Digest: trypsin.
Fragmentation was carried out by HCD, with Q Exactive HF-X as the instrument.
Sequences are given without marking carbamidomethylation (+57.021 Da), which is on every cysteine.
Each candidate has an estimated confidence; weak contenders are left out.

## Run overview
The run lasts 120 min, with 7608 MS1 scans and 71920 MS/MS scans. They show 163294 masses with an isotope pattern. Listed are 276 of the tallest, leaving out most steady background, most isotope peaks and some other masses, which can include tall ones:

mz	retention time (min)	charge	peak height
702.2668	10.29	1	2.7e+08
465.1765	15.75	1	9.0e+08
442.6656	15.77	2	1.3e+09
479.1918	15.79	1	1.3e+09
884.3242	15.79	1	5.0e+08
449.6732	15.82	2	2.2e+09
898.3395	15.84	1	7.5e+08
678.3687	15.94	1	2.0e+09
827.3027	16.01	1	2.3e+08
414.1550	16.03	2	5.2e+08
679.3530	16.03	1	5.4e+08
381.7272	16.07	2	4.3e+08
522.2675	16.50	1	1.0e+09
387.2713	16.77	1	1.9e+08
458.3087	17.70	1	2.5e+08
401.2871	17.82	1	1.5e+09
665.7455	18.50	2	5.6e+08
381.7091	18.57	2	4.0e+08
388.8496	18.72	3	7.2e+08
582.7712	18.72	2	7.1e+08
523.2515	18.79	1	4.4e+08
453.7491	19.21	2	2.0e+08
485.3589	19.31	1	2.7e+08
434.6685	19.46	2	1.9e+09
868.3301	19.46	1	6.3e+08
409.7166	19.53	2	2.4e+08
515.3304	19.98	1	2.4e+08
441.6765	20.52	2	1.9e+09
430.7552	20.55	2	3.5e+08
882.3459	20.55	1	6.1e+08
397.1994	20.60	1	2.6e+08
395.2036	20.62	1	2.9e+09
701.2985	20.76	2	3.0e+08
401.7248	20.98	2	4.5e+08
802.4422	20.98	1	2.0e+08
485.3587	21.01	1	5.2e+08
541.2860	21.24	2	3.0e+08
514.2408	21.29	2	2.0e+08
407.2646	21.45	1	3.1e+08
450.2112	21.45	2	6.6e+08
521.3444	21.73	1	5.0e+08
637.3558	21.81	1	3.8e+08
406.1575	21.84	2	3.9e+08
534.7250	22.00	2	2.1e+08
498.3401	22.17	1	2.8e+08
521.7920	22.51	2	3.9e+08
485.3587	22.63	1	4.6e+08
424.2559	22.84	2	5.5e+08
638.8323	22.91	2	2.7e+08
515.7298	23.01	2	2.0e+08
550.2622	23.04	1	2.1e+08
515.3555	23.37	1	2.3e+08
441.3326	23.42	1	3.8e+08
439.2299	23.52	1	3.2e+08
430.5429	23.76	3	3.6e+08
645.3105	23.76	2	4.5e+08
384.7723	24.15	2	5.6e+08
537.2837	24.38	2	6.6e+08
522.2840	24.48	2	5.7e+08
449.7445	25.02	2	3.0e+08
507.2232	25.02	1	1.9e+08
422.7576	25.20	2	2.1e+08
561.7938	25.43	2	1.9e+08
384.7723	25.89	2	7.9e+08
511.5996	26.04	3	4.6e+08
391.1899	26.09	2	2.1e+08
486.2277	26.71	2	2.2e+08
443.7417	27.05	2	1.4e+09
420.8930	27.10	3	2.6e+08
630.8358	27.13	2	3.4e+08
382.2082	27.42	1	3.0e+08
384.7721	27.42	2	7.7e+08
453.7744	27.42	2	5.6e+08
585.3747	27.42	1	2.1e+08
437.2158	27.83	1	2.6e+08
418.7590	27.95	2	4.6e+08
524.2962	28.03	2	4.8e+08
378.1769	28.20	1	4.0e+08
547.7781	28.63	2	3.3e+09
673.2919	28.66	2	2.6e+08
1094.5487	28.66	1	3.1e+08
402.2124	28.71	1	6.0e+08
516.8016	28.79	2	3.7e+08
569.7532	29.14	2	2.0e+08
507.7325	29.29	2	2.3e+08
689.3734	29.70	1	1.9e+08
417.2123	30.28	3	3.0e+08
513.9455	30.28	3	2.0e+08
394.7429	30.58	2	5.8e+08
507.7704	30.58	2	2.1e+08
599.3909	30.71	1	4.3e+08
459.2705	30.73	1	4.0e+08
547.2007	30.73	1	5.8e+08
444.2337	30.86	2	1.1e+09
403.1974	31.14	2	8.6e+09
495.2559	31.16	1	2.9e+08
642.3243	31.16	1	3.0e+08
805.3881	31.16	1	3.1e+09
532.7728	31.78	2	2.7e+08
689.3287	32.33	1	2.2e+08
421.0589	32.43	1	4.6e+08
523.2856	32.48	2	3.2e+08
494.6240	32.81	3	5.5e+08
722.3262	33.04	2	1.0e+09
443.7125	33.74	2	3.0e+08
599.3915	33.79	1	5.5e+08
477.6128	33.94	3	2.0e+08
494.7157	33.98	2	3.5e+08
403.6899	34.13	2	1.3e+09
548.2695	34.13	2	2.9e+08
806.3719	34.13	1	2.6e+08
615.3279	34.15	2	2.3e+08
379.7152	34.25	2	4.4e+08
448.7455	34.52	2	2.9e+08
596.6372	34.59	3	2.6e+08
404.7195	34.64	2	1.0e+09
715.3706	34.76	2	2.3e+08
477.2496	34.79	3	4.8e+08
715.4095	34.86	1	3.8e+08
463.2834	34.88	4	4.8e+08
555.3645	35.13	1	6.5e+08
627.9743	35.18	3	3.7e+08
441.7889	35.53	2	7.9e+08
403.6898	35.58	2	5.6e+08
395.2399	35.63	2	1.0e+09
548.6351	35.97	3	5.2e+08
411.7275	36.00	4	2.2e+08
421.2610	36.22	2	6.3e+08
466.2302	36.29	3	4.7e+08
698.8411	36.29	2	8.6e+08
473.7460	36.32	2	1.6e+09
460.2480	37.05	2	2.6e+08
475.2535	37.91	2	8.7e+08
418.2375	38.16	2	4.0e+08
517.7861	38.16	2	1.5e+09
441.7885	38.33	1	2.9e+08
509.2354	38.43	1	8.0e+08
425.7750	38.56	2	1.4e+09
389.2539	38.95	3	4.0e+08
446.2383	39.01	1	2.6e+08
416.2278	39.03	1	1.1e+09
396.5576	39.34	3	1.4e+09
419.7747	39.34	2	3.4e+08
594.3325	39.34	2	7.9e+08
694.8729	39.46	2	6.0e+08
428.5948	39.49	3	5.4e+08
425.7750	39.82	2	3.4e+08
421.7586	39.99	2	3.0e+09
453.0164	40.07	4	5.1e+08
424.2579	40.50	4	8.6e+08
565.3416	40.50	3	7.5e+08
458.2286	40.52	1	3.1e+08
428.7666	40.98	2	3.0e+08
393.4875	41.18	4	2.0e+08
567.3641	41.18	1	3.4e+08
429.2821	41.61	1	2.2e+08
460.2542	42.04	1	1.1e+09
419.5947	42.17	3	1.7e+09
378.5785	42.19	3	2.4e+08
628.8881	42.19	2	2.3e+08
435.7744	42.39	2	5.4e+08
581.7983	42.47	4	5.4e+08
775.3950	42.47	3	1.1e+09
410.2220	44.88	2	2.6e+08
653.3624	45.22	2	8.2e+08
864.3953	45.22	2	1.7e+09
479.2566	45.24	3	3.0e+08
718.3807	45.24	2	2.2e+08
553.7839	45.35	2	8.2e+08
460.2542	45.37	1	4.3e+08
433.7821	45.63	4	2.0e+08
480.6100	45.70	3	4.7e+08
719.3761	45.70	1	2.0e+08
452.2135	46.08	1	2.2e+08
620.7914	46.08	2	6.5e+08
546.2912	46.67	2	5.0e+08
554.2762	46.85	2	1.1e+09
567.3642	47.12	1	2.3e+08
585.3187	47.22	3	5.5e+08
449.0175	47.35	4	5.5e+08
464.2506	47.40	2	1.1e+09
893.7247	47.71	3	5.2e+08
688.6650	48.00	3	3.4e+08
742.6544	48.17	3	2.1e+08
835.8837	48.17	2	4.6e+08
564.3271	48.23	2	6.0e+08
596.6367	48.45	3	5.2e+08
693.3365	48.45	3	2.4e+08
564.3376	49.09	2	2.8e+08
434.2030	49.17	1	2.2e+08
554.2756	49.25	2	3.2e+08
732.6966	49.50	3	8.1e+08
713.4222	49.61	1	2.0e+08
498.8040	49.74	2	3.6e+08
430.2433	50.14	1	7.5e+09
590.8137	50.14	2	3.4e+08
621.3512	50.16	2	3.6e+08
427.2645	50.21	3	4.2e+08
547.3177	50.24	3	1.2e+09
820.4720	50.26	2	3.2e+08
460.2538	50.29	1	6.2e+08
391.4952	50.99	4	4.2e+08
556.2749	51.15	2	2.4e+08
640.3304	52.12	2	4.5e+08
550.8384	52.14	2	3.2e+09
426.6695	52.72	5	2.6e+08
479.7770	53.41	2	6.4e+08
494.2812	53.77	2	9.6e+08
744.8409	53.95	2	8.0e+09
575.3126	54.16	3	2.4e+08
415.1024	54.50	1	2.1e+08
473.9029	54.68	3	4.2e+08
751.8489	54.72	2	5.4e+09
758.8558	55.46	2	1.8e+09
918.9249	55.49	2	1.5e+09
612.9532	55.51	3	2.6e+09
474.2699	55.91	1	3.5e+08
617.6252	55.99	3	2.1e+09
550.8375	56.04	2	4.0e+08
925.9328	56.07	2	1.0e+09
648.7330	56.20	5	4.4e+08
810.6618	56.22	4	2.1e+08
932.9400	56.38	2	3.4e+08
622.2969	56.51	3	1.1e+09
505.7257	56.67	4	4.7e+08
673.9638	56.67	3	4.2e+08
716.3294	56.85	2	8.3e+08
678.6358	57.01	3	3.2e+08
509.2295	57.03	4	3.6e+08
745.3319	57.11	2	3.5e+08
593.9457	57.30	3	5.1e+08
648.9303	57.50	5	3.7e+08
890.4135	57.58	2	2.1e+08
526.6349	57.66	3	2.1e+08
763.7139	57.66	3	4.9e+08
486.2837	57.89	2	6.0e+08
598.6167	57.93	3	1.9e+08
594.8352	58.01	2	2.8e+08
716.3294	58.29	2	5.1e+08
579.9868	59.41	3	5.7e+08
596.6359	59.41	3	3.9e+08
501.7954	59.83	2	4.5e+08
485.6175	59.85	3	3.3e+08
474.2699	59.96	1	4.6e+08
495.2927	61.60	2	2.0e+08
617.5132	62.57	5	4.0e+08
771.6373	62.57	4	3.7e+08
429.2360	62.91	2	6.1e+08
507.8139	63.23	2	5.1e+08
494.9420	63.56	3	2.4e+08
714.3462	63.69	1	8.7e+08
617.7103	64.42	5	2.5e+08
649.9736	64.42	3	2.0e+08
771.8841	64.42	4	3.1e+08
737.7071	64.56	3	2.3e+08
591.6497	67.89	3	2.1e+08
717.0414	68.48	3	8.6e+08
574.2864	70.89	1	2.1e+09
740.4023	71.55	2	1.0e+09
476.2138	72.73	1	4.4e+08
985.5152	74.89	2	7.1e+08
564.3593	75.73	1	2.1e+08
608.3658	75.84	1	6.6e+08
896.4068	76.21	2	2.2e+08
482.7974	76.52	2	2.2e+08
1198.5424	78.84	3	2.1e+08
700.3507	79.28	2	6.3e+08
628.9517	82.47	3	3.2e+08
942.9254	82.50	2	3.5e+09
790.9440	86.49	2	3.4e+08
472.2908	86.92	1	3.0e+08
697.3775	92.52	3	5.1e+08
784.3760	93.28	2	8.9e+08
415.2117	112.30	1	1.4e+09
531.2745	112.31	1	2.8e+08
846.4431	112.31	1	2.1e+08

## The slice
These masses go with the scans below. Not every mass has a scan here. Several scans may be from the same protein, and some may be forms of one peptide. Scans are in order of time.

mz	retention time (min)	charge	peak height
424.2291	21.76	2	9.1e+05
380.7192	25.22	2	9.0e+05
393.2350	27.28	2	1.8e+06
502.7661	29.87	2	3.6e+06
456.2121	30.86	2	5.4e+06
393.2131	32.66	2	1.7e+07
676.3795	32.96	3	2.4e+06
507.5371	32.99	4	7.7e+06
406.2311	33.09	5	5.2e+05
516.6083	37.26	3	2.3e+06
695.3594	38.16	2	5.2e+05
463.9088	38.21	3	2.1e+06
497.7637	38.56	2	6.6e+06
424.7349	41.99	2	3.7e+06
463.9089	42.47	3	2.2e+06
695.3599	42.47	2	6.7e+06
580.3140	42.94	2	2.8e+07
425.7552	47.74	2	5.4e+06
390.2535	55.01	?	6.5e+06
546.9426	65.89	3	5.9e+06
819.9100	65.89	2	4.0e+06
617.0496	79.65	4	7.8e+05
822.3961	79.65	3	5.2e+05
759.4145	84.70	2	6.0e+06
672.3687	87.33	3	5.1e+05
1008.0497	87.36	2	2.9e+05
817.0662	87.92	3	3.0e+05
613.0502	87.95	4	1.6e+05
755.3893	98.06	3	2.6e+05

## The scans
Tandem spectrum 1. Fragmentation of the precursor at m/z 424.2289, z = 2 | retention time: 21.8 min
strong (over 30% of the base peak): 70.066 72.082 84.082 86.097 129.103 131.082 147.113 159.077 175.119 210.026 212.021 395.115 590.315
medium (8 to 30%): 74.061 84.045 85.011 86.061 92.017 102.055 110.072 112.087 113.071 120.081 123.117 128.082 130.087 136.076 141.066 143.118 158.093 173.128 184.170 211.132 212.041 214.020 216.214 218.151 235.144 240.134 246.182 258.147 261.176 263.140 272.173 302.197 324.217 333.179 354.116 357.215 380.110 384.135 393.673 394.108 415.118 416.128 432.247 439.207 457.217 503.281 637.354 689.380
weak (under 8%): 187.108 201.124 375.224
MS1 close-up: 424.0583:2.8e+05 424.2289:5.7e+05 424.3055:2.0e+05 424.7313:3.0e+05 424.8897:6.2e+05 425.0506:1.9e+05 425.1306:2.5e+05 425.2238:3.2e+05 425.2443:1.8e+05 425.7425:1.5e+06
Fragment annotation:
- imm(V), 72.082
- imm(T), 74.061
- imm(K-17), 84.082
- y1-18, 129.103
- y1-17, 130.087
- a2, 131.082
- b2-18, 141.066
- y1, 147.113
- b2, 159.077
- y2-17, 201.124
- y2, 218.151
- b3-18, 240.134
- b3, 258.147
- y3, 333.179
- VSAV internal, 357.215
- y4, 432.247
- y5, 503.281
- y6, 590.315
- y7, 689.380
Sequence: GTVSAVDAK
Certainty: very high

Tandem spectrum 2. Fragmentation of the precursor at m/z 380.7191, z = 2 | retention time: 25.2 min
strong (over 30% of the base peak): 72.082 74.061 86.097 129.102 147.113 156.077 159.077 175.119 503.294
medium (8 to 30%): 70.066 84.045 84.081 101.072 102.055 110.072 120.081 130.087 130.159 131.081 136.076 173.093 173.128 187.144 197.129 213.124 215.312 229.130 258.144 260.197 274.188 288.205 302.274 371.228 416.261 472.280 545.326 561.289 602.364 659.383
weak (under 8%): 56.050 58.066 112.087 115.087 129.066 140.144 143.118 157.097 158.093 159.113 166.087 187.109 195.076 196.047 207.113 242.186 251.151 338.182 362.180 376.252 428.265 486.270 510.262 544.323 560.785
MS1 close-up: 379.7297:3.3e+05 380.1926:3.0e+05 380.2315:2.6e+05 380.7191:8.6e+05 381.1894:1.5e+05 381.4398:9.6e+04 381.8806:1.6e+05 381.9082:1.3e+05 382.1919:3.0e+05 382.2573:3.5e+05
Fragment annotation:
- imm(V), 72.082
- a1, 74.061
- imm(L/I), 86.097
- imm(R-17), 112.087
- GV-28 internal, 129.102
- a2, 131.081
- GV internal, 157.097
- y1-17, 158.093
- b2, 159.077
- VS-28 internal, 159.113
- y1, 175.119
- VS internal, 187.109
- y2-17, 229.130
- b3, 258.144
- y4, 416.261
- y5-17, 486.270
- y5, 503.294
- y6, 602.364
- y7, 659.383
Sequence: TGVSGIAR
Certainty: very high

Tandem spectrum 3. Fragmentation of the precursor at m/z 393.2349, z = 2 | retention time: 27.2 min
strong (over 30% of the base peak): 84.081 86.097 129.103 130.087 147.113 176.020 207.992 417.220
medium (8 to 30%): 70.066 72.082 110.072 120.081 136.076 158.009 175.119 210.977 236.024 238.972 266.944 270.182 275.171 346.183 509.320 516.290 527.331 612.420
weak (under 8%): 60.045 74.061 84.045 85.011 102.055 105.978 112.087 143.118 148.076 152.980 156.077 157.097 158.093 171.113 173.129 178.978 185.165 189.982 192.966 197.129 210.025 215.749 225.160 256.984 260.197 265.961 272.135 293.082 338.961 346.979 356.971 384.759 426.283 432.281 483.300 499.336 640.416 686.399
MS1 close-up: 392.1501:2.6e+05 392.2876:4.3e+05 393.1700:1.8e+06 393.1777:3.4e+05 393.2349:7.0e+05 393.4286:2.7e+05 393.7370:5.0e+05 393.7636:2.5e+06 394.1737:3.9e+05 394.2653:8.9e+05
Fragment annotation:
- imm(V), 72.082
- imm(L/I), 86.097
- imm(R-17), 112.087
- a2, 143.118
- y1-17, 158.093
- b2, 171.113
- y1, 175.119
- b3, 270.182
- y2-17, 272.135
- y3, 346.183
- y5, 516.290
- y7, 686.399
Sequence: VAVIGGNR
Certainty: low

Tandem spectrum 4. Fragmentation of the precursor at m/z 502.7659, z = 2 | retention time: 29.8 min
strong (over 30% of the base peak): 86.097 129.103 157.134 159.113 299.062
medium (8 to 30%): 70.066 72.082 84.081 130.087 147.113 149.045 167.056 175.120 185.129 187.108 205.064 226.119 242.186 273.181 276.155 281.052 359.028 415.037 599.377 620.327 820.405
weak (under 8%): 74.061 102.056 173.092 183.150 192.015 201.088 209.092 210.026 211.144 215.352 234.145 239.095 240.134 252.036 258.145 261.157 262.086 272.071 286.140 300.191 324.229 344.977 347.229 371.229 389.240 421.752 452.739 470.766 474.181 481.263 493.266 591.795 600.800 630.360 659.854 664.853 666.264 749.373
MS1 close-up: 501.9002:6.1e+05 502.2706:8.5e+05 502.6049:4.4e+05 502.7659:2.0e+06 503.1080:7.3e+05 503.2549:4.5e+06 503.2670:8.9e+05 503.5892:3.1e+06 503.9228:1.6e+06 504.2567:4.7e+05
Fragment annotation:
- imm(K-17), 84.081
- imm(L/I), 86.097
- imm(E), 102.056
- y1-18, 129.103
- y1-17, 130.087
- y1, 147.113
- a2, 157.134
- b2, 185.129
- y2, 234.145
- y5-18^2, 258.145
- y3, 347.229
- y6, 620.327
- y7, 749.373
- y8, 820.405
Sequence: AIAESADISK
Certainty: very high

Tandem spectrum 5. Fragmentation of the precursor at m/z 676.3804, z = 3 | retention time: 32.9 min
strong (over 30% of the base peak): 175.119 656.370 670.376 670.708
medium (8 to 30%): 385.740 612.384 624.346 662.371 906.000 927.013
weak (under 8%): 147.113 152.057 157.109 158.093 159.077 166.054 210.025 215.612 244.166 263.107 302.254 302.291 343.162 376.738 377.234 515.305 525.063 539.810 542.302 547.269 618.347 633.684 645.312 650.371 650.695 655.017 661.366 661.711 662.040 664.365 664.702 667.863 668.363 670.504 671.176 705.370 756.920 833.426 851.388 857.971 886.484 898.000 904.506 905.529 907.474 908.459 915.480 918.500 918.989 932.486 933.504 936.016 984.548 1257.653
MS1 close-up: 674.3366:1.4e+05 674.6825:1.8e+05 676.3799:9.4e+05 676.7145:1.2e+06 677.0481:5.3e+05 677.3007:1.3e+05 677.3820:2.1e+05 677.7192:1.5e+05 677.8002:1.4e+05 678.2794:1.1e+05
Fragment annotation:
- y1-18, 157.109
- y1-17, 158.093
- y1, 175.119
- y6-18^2, 376.738
- y6-17^2, 377.234
- y6^2, 385.740
- y4, 515.305
- y9-17^2, 539.810
- b6, 542.302
- y17^3, 624.346
- parent-18^3, 670.376
- parent-17^3, 670.708
- b7, 705.370
- b14^2, 756.920
- b8, 833.426
- y15^2, 857.971
- y16^2, 886.484
- b9-17, 915.480
- b17-17^2, 918.500
- b17^2, 927.013
- b9, 932.486
- y17^2, 936.016
- b12, 1257.653
Sequence: RVGGATYQVPVEVRPSRR
Certainty: very high

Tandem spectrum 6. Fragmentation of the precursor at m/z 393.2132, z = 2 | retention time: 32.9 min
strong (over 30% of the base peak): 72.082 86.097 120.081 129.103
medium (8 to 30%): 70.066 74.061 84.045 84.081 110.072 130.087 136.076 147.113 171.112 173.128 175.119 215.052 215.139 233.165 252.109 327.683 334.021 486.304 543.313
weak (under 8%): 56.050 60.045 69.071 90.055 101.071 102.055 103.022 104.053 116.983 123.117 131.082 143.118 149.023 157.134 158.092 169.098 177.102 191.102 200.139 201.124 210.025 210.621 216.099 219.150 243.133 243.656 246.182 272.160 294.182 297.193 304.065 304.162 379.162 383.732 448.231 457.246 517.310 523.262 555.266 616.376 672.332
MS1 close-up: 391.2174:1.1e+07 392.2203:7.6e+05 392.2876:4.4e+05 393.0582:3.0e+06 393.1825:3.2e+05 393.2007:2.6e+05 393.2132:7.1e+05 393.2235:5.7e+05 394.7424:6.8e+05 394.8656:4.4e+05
Fragment annotation:
- imm(T), 74.061
- imm(K-17), 84.081
- imm(L/I), 86.097
- imm(F), 120.081
- y1-18, 129.103
- y1-17, 130.087
- imm(Y), 136.076
- a2, 143.118
- y1, 147.113
- b2, 171.112
- GTG internal, 216.099
- b3, 272.160
- y2, 294.182
- GTGY internal, 379.162
- y3, 457.246
- y6, 672.332
Sequence: LGTGYFK
Certainty: moderate

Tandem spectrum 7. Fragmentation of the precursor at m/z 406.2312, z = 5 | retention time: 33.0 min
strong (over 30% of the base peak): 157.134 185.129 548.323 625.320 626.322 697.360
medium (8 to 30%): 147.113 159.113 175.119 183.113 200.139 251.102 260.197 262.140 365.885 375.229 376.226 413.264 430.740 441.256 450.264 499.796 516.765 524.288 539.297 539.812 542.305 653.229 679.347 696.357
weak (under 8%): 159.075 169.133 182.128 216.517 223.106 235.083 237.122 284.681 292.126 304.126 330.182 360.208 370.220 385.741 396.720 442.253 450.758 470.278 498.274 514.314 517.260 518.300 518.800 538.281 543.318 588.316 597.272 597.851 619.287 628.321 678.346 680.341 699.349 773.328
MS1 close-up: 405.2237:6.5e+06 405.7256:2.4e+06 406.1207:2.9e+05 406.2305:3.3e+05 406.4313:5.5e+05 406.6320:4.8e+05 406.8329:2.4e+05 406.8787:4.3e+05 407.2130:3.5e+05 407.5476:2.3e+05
Same neutral mass as scan 5, at another charge and at about the same time. Recurring here: scan 5's b6, y1 and y6^2.
Fragment annotation:
- y1, 175.119
- y9^3, 365.885
- b4, 370.220
- y6^2, 385.741
- a5, 413.264
- b5, 441.256
- y7^2, 450.264
- y4-17, 498.274
- y8^2, 499.796
- a6, 514.314
- y9-17^2, 539.812
- b6, 542.305
- y9^2, 548.323
Sequence: RVGGATYQVPVEVRPSRR
Certainty: very high

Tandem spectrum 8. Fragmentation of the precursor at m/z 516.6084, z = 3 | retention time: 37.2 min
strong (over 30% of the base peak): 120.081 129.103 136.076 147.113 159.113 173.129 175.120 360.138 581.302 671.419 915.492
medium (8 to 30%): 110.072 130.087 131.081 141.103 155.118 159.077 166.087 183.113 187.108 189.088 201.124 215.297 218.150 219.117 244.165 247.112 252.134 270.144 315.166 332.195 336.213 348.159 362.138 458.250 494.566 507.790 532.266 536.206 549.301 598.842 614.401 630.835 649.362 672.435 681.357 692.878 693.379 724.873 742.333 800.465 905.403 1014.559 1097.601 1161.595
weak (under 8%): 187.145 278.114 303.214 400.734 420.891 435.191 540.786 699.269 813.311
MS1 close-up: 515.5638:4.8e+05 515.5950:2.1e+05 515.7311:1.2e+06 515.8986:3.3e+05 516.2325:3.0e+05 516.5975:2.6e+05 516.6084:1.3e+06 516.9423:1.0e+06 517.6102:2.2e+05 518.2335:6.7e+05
Fragment annotation:
- a2, 159.113
- y1, 175.120
- b2, 187.108
- b3-18, 270.144
- y2, 303.214
- y6^2, 336.213
- TVM(+15.99) internal, 348.159
- M(+15.99)VD internal, 362.138
- y7^2, 400.734
- y11^3, 420.891
- STVM(+15.99) internal, 435.191
- y8^2, 458.250
- y9^2, 507.790
- y10-64^2, 549.301
- y10^2, 581.302
- y5, 614.401
- y11^2, 630.835
- y12-64^2, 649.362
- y6, 671.419
- y12^2, 681.357
- y13-64^2, 692.878
- y13-64^2 M+1, 693.379
- y13^2, 724.873
- y7, 800.465
- y8, 915.492
- y9, 1014.559
- y10-64, 1097.601
- y10, 1161.595
Sequence: VSTVM(+15.99)VDEGPTLKR
Certainty: very high

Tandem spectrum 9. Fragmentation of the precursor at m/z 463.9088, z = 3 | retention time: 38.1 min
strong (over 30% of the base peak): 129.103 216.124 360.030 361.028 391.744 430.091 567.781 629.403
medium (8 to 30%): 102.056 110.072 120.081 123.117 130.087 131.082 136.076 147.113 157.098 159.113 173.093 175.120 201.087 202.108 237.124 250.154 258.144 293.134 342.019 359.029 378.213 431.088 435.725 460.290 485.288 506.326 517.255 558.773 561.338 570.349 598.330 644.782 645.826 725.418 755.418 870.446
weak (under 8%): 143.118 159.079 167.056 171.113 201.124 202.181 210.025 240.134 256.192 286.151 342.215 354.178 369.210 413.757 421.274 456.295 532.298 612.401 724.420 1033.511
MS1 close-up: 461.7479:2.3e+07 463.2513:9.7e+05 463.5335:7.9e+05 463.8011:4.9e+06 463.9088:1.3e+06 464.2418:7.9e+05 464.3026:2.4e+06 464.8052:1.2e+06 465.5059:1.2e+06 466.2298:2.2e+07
Fragment annotation:
- imm(H), 110.072
- a2, 129.103
- imm(Y), 136.076
- b2, 157.098
- y1, 175.120
- GVT-18 internal, 240.134
- GVT internal, 258.144
- y7-18^2, 369.210
- y7^2, 378.213
- y8^2, 435.725
- y4, 460.290
- y9^2, 517.255
- y10-18^2, 558.773
- y5, 561.338
- y10^2, 567.781
- y12^2, 645.826
- y7, 755.418
- y8, 870.446
- y9, 1033.511
Sequence: VGVTYDGHTALTR
Certainty: very high

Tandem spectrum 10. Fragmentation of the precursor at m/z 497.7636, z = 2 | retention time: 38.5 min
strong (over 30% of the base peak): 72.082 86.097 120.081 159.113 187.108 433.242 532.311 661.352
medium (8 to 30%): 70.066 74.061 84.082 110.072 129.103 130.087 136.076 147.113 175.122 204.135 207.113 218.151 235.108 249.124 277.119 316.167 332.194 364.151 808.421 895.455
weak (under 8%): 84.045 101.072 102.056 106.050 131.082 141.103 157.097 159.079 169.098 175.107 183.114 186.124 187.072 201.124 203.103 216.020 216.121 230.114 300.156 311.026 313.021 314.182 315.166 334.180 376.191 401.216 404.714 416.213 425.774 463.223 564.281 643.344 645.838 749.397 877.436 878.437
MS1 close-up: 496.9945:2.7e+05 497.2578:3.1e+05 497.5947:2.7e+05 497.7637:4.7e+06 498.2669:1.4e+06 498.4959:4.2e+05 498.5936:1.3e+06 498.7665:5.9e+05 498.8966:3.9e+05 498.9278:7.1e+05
Fragment annotation:
- imm(V), 72.082
- imm(T), 74.061
- imm(E-18), 84.045
- imm(K-17), 84.082
- imm(Q), 101.072
- imm(E), 102.056
- imm(F), 120.081
- y1-18, 129.103
- y1-17, 130.087
- y1, 147.113
- a2, 159.113
- b2-18, 169.098
- VT-18 internal, 183.114
- y2-18, 186.124
- b2, 187.108
- VT internal, 201.124
- y2, 204.135
- SF-28 internal, 207.113
- TQ internal, 230.114
- SF internal, 235.108
- FE-28 internal, 249.124
- FE internal, 277.119
- y3-18, 314.182
- y3-17, 315.166
- b3-18, 316.167
- y3, 332.194
- b3, 334.180
- SFE internal, 364.151
- FEV internal, 376.191
- y7^2, 404.714
- y4-17, 416.213
- y4, 433.242
- b4, 463.223
- y5, 532.311
- y6-18, 643.344
- y6, 661.352
- y7, 808.421
- y8-18, 877.436
- y8-18 M+1, 878.437
- y8, 895.455
Sequence: VSFEVTQGK
Certainty: very high

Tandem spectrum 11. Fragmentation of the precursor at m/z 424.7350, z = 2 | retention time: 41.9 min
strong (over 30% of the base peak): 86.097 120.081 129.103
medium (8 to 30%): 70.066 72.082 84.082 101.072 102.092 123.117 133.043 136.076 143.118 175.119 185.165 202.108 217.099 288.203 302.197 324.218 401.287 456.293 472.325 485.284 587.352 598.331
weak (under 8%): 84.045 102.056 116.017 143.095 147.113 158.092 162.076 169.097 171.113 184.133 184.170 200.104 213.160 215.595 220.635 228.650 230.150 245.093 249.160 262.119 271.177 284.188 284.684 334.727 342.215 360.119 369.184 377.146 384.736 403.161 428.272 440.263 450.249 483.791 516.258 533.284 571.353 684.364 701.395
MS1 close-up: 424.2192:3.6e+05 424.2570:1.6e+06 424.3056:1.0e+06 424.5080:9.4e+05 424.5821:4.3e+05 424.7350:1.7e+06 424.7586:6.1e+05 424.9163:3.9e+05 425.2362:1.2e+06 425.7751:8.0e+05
Fragment annotation:
- imm(L/I), 86.097
- imm(F), 120.081
- y1-17, 158.092
- y1, 175.119
- b2-17, 245.093
- b2, 262.119
- y2-17, 271.177
- y2, 288.203
- b3-17, 360.119
- b3, 377.146
- y3, 401.287
- y4, 472.325
- y5, 587.352
- y6-17, 684.364
- y6, 701.395
Sequence: FNDAIIR
Certainty: very high

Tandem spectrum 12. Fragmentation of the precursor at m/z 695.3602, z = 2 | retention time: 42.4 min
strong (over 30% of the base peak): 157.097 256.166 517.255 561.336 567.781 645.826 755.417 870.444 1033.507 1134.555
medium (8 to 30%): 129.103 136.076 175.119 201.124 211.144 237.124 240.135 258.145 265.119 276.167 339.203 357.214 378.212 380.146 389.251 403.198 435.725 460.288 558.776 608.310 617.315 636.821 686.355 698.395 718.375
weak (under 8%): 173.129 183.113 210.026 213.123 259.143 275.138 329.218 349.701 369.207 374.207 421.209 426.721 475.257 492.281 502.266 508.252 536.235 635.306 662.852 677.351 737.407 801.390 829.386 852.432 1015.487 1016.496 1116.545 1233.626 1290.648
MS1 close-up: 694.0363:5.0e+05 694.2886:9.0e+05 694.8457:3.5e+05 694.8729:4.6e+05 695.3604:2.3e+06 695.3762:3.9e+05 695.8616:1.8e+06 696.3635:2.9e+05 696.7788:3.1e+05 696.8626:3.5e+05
Same neutral mass as scan 9, in a different charge state, but 4 min later. Recurring here: scan 9's y7, y7^2, y8, y8^2, y9, y9^2, y10^2 and y12^2.
Fragment annotation:
- a2, 129.103
- imm(Y), 136.076
- b2, 157.097
- VT-28 internal, 173.129
- y1, 175.119
- VT-18 internal, 183.113
- VT internal, 201.124
- TY-28 internal, 237.124
- GVT-18 internal, 240.135
- b3, 256.166
- GVT internal, 258.145
- y2-17, 259.143
- TY internal, 265.119
- y2, 276.167
- a4, 329.218
- b4-18, 339.203
- y6^2, 349.701
- b4, 357.214
- y7-18^2, 369.207
- y7^2, 378.212
- TYD internal, 380.146
- y3, 389.251
- GVTY internal, 421.209
- y8-18^2, 426.721
- y8^2, 435.725
- y4, 460.288
- b5-18, 502.266
- y9-18^2, 508.252
- y9^2, 517.255
- y10-18^2, 558.776
- y5, 561.336
- y10^2, 567.781
- b12^2, 608.310
- y11^2, 617.315
- b6, 635.306
- y12-18^2, 636.821
- y12^2, 645.826
- parent-18^2, 686.355
- y6, 698.395
- y7-18, 737.407
- y7, 755.417
- a8, 801.390
- b8, 829.386
- y8-18, 852.432
- y8, 870.444
- y9, 1033.507
- y10-18, 1116.545
- y10, 1134.555
- y11, 1233.626
- y12, 1290.648
Sequence: VGVTYDGHTALTR
Certainty: very high

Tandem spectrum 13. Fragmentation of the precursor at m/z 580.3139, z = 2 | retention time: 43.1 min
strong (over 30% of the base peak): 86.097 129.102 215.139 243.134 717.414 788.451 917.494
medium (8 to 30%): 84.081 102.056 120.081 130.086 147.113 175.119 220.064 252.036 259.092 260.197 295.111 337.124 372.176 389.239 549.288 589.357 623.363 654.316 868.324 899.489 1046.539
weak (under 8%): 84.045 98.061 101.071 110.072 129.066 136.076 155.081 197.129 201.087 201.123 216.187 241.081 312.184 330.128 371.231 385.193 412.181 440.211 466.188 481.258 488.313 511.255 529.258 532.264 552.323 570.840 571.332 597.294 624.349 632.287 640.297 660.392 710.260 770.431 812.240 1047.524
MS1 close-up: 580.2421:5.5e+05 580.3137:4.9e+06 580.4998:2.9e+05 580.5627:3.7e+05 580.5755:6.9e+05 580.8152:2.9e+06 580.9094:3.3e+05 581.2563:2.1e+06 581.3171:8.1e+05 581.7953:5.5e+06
Fragment annotation:
- imm(E-18), 84.045
- imm(K-17), 84.081
- imm(L/I), 86.097
- AG-28 internal, 101.071
- imm(E), 102.056
- AG internal, 129.066
- y1-18, 129.102
- y1-17, 130.086
- y1, 147.113
- EA internal, 201.087
- TV internal, 201.123
- a2, 215.139
- EE-18 internal, 241.081
- b2, 243.134
- EE internal, 259.092
- y2, 260.197
- EEA internal, 330.128
- y3-18, 371.231
- b3, 372.176
- y3, 389.239
- y4, 488.313
- y5, 589.357
- b7-18, 654.316
- y6, 660.392
- y7, 717.414
- y8, 788.451
- y9-18, 899.489
- y9, 917.494
- y10, 1046.539
Sequence: LEEAGATVELK
Certainty: very high

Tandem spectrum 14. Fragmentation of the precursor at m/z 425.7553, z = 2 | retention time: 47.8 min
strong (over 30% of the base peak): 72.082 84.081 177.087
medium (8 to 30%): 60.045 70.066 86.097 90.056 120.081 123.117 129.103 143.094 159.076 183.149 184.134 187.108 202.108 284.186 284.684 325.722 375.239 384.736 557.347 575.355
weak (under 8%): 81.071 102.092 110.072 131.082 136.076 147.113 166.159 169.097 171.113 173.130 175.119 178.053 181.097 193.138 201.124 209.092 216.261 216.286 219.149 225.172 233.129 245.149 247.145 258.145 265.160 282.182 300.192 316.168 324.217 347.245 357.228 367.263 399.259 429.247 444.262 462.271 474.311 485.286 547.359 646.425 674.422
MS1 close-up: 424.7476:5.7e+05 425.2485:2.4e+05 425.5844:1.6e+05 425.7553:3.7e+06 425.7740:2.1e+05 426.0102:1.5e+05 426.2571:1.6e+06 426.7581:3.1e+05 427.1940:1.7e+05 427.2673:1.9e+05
Fragment annotation:
- imm(S), 60.045
- imm(V), 72.082
- y1, 90.056
- imm(F), 120.081
- y2-18, 159.076
- y2, 177.087
- y3-18, 258.145
- a5, 547.359
- b5-18, 557.347
- b5, 575.355
- a6, 646.425
- b6, 674.422
Sequence: K(+14.02)FVSVVSA
Certainty: very low

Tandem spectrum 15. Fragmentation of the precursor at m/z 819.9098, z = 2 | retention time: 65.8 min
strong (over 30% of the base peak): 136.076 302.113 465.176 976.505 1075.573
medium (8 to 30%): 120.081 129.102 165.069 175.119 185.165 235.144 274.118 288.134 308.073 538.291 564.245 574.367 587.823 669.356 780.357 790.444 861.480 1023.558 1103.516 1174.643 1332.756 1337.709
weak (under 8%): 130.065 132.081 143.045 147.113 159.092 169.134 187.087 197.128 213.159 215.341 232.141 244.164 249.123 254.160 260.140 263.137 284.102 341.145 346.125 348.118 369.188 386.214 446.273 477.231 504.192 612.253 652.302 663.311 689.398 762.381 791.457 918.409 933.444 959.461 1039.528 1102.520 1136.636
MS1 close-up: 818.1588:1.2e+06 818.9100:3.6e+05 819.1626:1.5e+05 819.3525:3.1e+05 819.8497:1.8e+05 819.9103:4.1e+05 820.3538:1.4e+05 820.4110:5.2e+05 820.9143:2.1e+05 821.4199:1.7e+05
Fragment annotation:
- imm(Y), 136.076
- imm(W), 159.092
- y1, 175.119
- y2, 232.141
- YV-28 internal, 235.144
- YV internal, 263.137
- a2, 274.118
- b2-18, 284.102
- b2, 302.113
- y4, 446.273
- b3, 465.176
- YVVD internal, 477.231
- y10^2, 538.291
- b4, 564.245
- y5, 574.367
- y11^2, 587.823
- b5, 663.311
- y12^2, 669.356
- y6, 689.398
- y7, 790.444
- y8, 861.480
- y9, 976.505
- y10, 1075.573
- y11, 1174.643
- y12, 1337.709
Sequence: DWYVVDATDKTLGR
Certainty: very high

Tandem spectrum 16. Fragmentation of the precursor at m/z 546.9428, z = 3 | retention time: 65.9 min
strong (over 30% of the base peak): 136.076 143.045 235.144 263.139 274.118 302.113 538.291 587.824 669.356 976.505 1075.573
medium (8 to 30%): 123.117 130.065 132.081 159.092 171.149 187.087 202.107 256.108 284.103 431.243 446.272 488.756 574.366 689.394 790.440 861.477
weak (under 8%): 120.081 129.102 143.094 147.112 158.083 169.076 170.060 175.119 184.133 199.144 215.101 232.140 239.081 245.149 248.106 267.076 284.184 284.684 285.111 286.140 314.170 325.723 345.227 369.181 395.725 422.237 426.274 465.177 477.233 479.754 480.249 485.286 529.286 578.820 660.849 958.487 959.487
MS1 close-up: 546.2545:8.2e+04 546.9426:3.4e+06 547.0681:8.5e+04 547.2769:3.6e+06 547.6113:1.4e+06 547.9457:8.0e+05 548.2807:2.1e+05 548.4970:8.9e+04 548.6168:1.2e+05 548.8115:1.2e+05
Same neutral mass as scan 15, in a different charge state and at about the same time. Recurring here: scan 15's y6, y7, y8, y9, y10, y10^2, y11^2 and y12^2.
Fragment annotation:
- imm(Y), 136.076
- imm(W), 159.092
- VV-28 internal, 171.149
- y1, 175.119
- VV internal, 199.144
- VD internal, 215.101
- y2, 232.140
- YV-28 internal, 235.144
- YV internal, 263.139
- a2, 274.118
- b2-18, 284.103
- VDA internal, 286.140
- b2, 302.113
- VVD internal, 314.170
- y3, 345.227
- y7^2, 395.725
- y8-18^2, 422.237
- y8^2, 431.243
- y4, 446.272
- b3, 465.177
- YVVD internal, 477.233
- y9-18^2, 479.754
- y9^2, 488.756
- y10-18^2, 529.286
- y10^2, 538.291
- y5, 574.366
- y11-18^2, 578.820
- y11^2, 587.824
- y12-17^2, 660.849
- y12^2, 669.356
- y6, 689.394
- y7, 790.440
- y8, 861.477
- y9-18, 958.487
- y9-17, 959.487
- y9, 976.505
- y10, 1075.573
Sequence: DWYVVDATDKTLGR
Certainty: very high

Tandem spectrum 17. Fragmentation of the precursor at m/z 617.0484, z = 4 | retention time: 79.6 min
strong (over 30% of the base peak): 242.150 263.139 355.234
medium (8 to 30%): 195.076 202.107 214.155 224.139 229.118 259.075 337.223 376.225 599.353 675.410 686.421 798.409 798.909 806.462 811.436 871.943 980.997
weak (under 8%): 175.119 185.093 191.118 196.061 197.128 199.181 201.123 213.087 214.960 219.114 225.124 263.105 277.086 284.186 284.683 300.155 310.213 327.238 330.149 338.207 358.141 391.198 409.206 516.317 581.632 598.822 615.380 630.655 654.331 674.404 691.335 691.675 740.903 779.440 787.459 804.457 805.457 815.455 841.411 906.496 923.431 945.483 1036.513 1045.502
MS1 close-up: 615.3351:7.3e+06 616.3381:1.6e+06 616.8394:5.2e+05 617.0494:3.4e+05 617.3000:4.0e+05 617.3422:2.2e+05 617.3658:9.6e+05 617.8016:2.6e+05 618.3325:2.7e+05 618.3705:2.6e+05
Fragment annotation:
- b2-64, 213.087
- b2-18, 259.075
- b2, 277.086
- y5-18^2, 300.155
- b3-18, 358.141
- y15^3, 581.632
- y16^3, 630.655
- y17^3, 654.331
- y13^2, 740.903
- y14^2, 798.409
- y14^2 M+1, 798.909
- y7, 841.411
- y15^2, 871.943
- y16^2, 945.483
- y17^2, 980.997
- y18-18^2, 1036.513
- y18^2, 1045.502
Sequence: EM(+15.99)VEAFFDEIRGALSHNEQVK
Certainty: high

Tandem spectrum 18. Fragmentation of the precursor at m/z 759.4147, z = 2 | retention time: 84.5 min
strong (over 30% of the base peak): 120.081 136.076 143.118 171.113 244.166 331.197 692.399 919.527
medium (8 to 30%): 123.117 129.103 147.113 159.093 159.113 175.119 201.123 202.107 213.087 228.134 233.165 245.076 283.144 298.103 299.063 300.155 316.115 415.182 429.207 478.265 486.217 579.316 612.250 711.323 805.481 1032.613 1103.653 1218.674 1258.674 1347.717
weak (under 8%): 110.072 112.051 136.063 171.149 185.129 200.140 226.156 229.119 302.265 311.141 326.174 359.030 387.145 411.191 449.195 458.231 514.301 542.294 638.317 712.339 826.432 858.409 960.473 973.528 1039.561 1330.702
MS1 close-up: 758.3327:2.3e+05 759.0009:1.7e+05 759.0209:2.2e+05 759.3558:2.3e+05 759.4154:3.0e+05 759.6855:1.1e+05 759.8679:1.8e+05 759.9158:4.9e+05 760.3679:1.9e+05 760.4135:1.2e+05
Fragment annotation:
- imm(F), 120.081
- y1-18, 129.103
- a2, 143.118
- y1, 147.113
- b2, 171.113
- AL internal, 185.129
- LN-28 internal, 200.140
- VE-28 internal, 201.123
- y2-18, 226.156
- LN internal, 228.134
- VE internal, 229.119
- y2, 244.166
- ED internal, 245.076
- EDA-18 internal, 298.103
- b3, 300.155
- EDA internal, 316.115
- y3, 331.197
- b4, 415.182
- y4, 478.265
- b5, 486.217
- y5, 579.316
- y6, 692.399
- y7, 805.481
- b8, 826.432
- y8, 919.527
- y9, 1032.613
- y10, 1103.653
- y11, 1218.674
- y12-17, 1330.702
- y12, 1347.717
Sequence: AVEDALNILTFSPK
Certainty: very high

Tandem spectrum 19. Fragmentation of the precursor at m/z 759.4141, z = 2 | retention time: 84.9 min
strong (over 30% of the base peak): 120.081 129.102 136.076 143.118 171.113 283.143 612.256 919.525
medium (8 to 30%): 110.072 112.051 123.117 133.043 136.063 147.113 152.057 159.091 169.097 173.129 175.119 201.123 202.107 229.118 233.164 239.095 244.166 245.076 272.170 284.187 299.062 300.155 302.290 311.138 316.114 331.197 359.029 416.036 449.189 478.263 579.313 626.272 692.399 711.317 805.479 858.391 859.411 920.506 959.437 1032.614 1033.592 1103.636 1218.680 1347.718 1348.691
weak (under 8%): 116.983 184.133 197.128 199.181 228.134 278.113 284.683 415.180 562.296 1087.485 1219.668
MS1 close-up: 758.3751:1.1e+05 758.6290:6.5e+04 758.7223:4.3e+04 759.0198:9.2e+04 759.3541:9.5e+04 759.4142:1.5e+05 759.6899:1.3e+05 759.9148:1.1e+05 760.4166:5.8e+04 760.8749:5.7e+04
Same precursor as scan 18 and at about the same time. The peaks in common include that scan's y5, y6, y7, y8, y9, y10, y11 and y12.
Fragment annotation:
- imm(F), 120.081
- y1-18, 129.102
- a2, 143.118
- y1, 147.113
- b2, 171.113
- y2, 244.166
- b3, 300.155
- EDA internal, 316.114
- y3, 331.197
- b4, 415.180
- y4, 478.263
- y5-17, 562.296
- y5, 579.313
- y6, 692.399
- y7, 805.479
- y8, 919.525
- y9, 1032.614
- y10, 1103.636
- y11, 1218.680
- y12, 1347.718
Sequence: AVEDALNILTFSPK
Certainty: very high

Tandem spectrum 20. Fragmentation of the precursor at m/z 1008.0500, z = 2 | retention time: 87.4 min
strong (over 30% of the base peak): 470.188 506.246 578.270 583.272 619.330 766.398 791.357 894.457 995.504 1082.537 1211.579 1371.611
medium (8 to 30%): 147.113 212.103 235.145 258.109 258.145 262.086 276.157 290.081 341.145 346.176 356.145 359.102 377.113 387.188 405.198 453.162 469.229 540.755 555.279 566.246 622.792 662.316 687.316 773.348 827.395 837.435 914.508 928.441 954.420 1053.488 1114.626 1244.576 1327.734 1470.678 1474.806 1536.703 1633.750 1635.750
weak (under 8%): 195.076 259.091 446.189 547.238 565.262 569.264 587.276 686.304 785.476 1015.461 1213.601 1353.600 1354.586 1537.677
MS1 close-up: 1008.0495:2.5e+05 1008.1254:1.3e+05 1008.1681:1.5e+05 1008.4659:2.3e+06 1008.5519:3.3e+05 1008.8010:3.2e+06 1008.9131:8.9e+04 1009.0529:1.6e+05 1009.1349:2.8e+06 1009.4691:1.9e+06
Fragment annotation:
- y8, 914.508
- y10, 1114.626
- y12, 1327.734
- y13, 1474.806
Sequence: AVEQLFNVTVEGVQVLNR
Certainty: high

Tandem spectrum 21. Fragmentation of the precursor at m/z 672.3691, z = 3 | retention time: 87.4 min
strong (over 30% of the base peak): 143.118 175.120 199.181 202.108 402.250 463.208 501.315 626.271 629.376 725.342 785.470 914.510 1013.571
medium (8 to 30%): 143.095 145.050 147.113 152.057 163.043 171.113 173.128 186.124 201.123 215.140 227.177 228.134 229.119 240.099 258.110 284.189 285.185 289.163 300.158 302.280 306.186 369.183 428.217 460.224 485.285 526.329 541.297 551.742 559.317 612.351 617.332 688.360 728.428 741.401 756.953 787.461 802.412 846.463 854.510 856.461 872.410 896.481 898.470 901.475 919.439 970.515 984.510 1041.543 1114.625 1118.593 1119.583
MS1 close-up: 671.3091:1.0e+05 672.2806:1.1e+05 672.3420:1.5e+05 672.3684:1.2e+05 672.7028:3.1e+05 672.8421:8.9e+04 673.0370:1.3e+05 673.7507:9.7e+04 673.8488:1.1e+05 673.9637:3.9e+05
Fragment annotation:
- a2, 143.118
- b2, 171.113
- VT-28 internal, 173.128
- y1, 175.120
- VT internal, 201.123
- VQ internal, 228.134
- VE internal, 229.119
- EQ-18 internal, 240.099
- EQ internal, 258.110
- y2, 289.163
- b3, 300.158
- y3, 402.250
- b4, 428.217
- y4, 501.315
- b5, 541.297
- y5-17, 612.351
- y5, 629.376
- b6, 688.360
- y6, 728.428
- y7, 785.470
- b7, 802.412
- y8-18, 896.481
- b8, 901.475
- y8, 914.510
- b9-18, 984.510
- y9, 1013.571
- y10, 1114.625
Sequence: AVEQLFNVTVEGVQVLNR
Certainty: very high

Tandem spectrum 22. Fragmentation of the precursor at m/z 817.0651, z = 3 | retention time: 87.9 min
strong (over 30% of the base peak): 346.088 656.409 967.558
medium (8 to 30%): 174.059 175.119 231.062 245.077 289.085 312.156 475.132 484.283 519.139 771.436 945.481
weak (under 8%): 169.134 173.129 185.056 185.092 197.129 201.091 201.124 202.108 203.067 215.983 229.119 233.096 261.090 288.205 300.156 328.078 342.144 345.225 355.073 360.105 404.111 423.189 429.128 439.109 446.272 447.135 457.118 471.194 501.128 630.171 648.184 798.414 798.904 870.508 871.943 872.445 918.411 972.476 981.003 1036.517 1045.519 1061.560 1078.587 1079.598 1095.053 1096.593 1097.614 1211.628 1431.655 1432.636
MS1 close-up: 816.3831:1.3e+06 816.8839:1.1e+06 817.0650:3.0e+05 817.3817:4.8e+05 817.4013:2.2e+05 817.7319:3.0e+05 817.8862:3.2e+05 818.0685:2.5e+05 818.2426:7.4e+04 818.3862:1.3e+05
Against scan 17, the neutral mass is about 15.99 Da lighter. Shared peaks include scan 17's y14^2, y15^2, y16^2, y17^2 and y18^2. Moved by the same mass: that scan's b2 to 261.090.
Fragment annotation:
- a2, 233.096
- b2, 261.090
- b3-18, 342.144
- b4-18, 471.194
- y14^2, 798.414
- y15^2, 871.943
- y15^2 M+1, 872.445
- y16^2, 945.481
- y17-17^2, 972.476
- y17^2, 981.003
- y18-18^2, 1036.517
- y18^2, 1045.519
- y19^2, 1095.053
Sequence: EMVEAFFDEIRGALSHNEQVK
Certainty: high

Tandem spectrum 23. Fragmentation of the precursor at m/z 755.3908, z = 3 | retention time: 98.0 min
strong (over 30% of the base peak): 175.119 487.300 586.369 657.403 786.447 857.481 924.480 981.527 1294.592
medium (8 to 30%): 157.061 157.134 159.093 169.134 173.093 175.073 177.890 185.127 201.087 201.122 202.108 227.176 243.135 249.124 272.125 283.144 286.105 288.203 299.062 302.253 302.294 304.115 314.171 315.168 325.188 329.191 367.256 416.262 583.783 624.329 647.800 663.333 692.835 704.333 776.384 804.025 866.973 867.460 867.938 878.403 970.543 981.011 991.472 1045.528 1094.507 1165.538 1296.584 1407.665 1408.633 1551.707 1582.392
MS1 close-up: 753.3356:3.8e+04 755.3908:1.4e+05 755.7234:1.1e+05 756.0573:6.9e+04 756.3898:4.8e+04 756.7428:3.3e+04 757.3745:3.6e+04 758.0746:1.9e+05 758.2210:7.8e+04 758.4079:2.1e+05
Fragment annotation:
- b2-18, 157.061
- LA-28 internal, 157.134
- AE-28 internal, 173.093
- b2, 175.073
- y1, 175.119
- LA internal, 185.127
- AE internal, 201.087
- EL internal, 243.135
- AAE internal, 272.125
- b3-18, 286.105
- y2, 288.203
- b3, 304.115
- AEL internal, 314.171
- TRA internal, 329.191
- y3, 416.262
- y4, 487.300
- y5, 586.369
- b12^2, 647.800
- y6, 657.403
- b13^2, 704.333
- y7, 786.447
- y8, 857.481
- y16^2, 866.973
- y17^2, 924.480
- y18^2, 981.011
- b20^2, 1045.528
- b10, 1094.507
- b11, 1165.538
- b12, 1294.592
- b13, 1407.665
Sequence: SSELDYTRAAAELAEAVAQLR
Certainty: very high

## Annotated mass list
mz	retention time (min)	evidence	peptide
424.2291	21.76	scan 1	GTVSAVDAK
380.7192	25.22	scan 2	TGVSGIAR
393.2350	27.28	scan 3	VAVIGGNR (only a guess)
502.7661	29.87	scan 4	AIAESADISK
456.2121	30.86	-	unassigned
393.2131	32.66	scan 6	LGTGYFK (uncertain)
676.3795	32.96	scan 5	RVGGATYQVPVEVRPSRR
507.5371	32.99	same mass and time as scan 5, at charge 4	RVGGATYQVPVEVRPSRR
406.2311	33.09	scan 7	RVGGATYQVPVEVRPSRR
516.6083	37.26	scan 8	VSTVM(+15.99)VDEGPTLKR
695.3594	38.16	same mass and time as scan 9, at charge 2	VGVTYDGHTALTR
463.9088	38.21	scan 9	VGVTYDGHTALTR
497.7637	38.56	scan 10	VSFEVTQGK
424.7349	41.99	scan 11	FNDAIIR
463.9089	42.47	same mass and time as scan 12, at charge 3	VGVTYDGHTALTR
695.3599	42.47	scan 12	VGVTYDGHTALTR
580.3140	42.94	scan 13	LEEAGATVELK
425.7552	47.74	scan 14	K(+14.02)FVSVVSA (only a guess)
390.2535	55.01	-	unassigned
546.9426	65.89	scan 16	DWYVVDATDKTLGR
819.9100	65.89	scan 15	DWYVVDATDKTLGR
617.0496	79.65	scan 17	EM(+15.99)VEAFFDEIRGALSHNEQVK
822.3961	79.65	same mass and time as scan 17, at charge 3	EM(+15.99)VEAFFDEIRGALSHNEQVK
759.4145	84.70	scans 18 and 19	AVEDALNILTFSPK
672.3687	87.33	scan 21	AVEQLFNVTVEGVQVLNR
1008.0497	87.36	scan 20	AVEQLFNVTVEGVQVLNR
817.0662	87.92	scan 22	EMVEAFFDEIRGALSHNEQVK
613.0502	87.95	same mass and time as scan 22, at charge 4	EMVEAFFDEIRGALSHNEQVK
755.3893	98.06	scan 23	SSELDYTRAAAELAEAVAQLR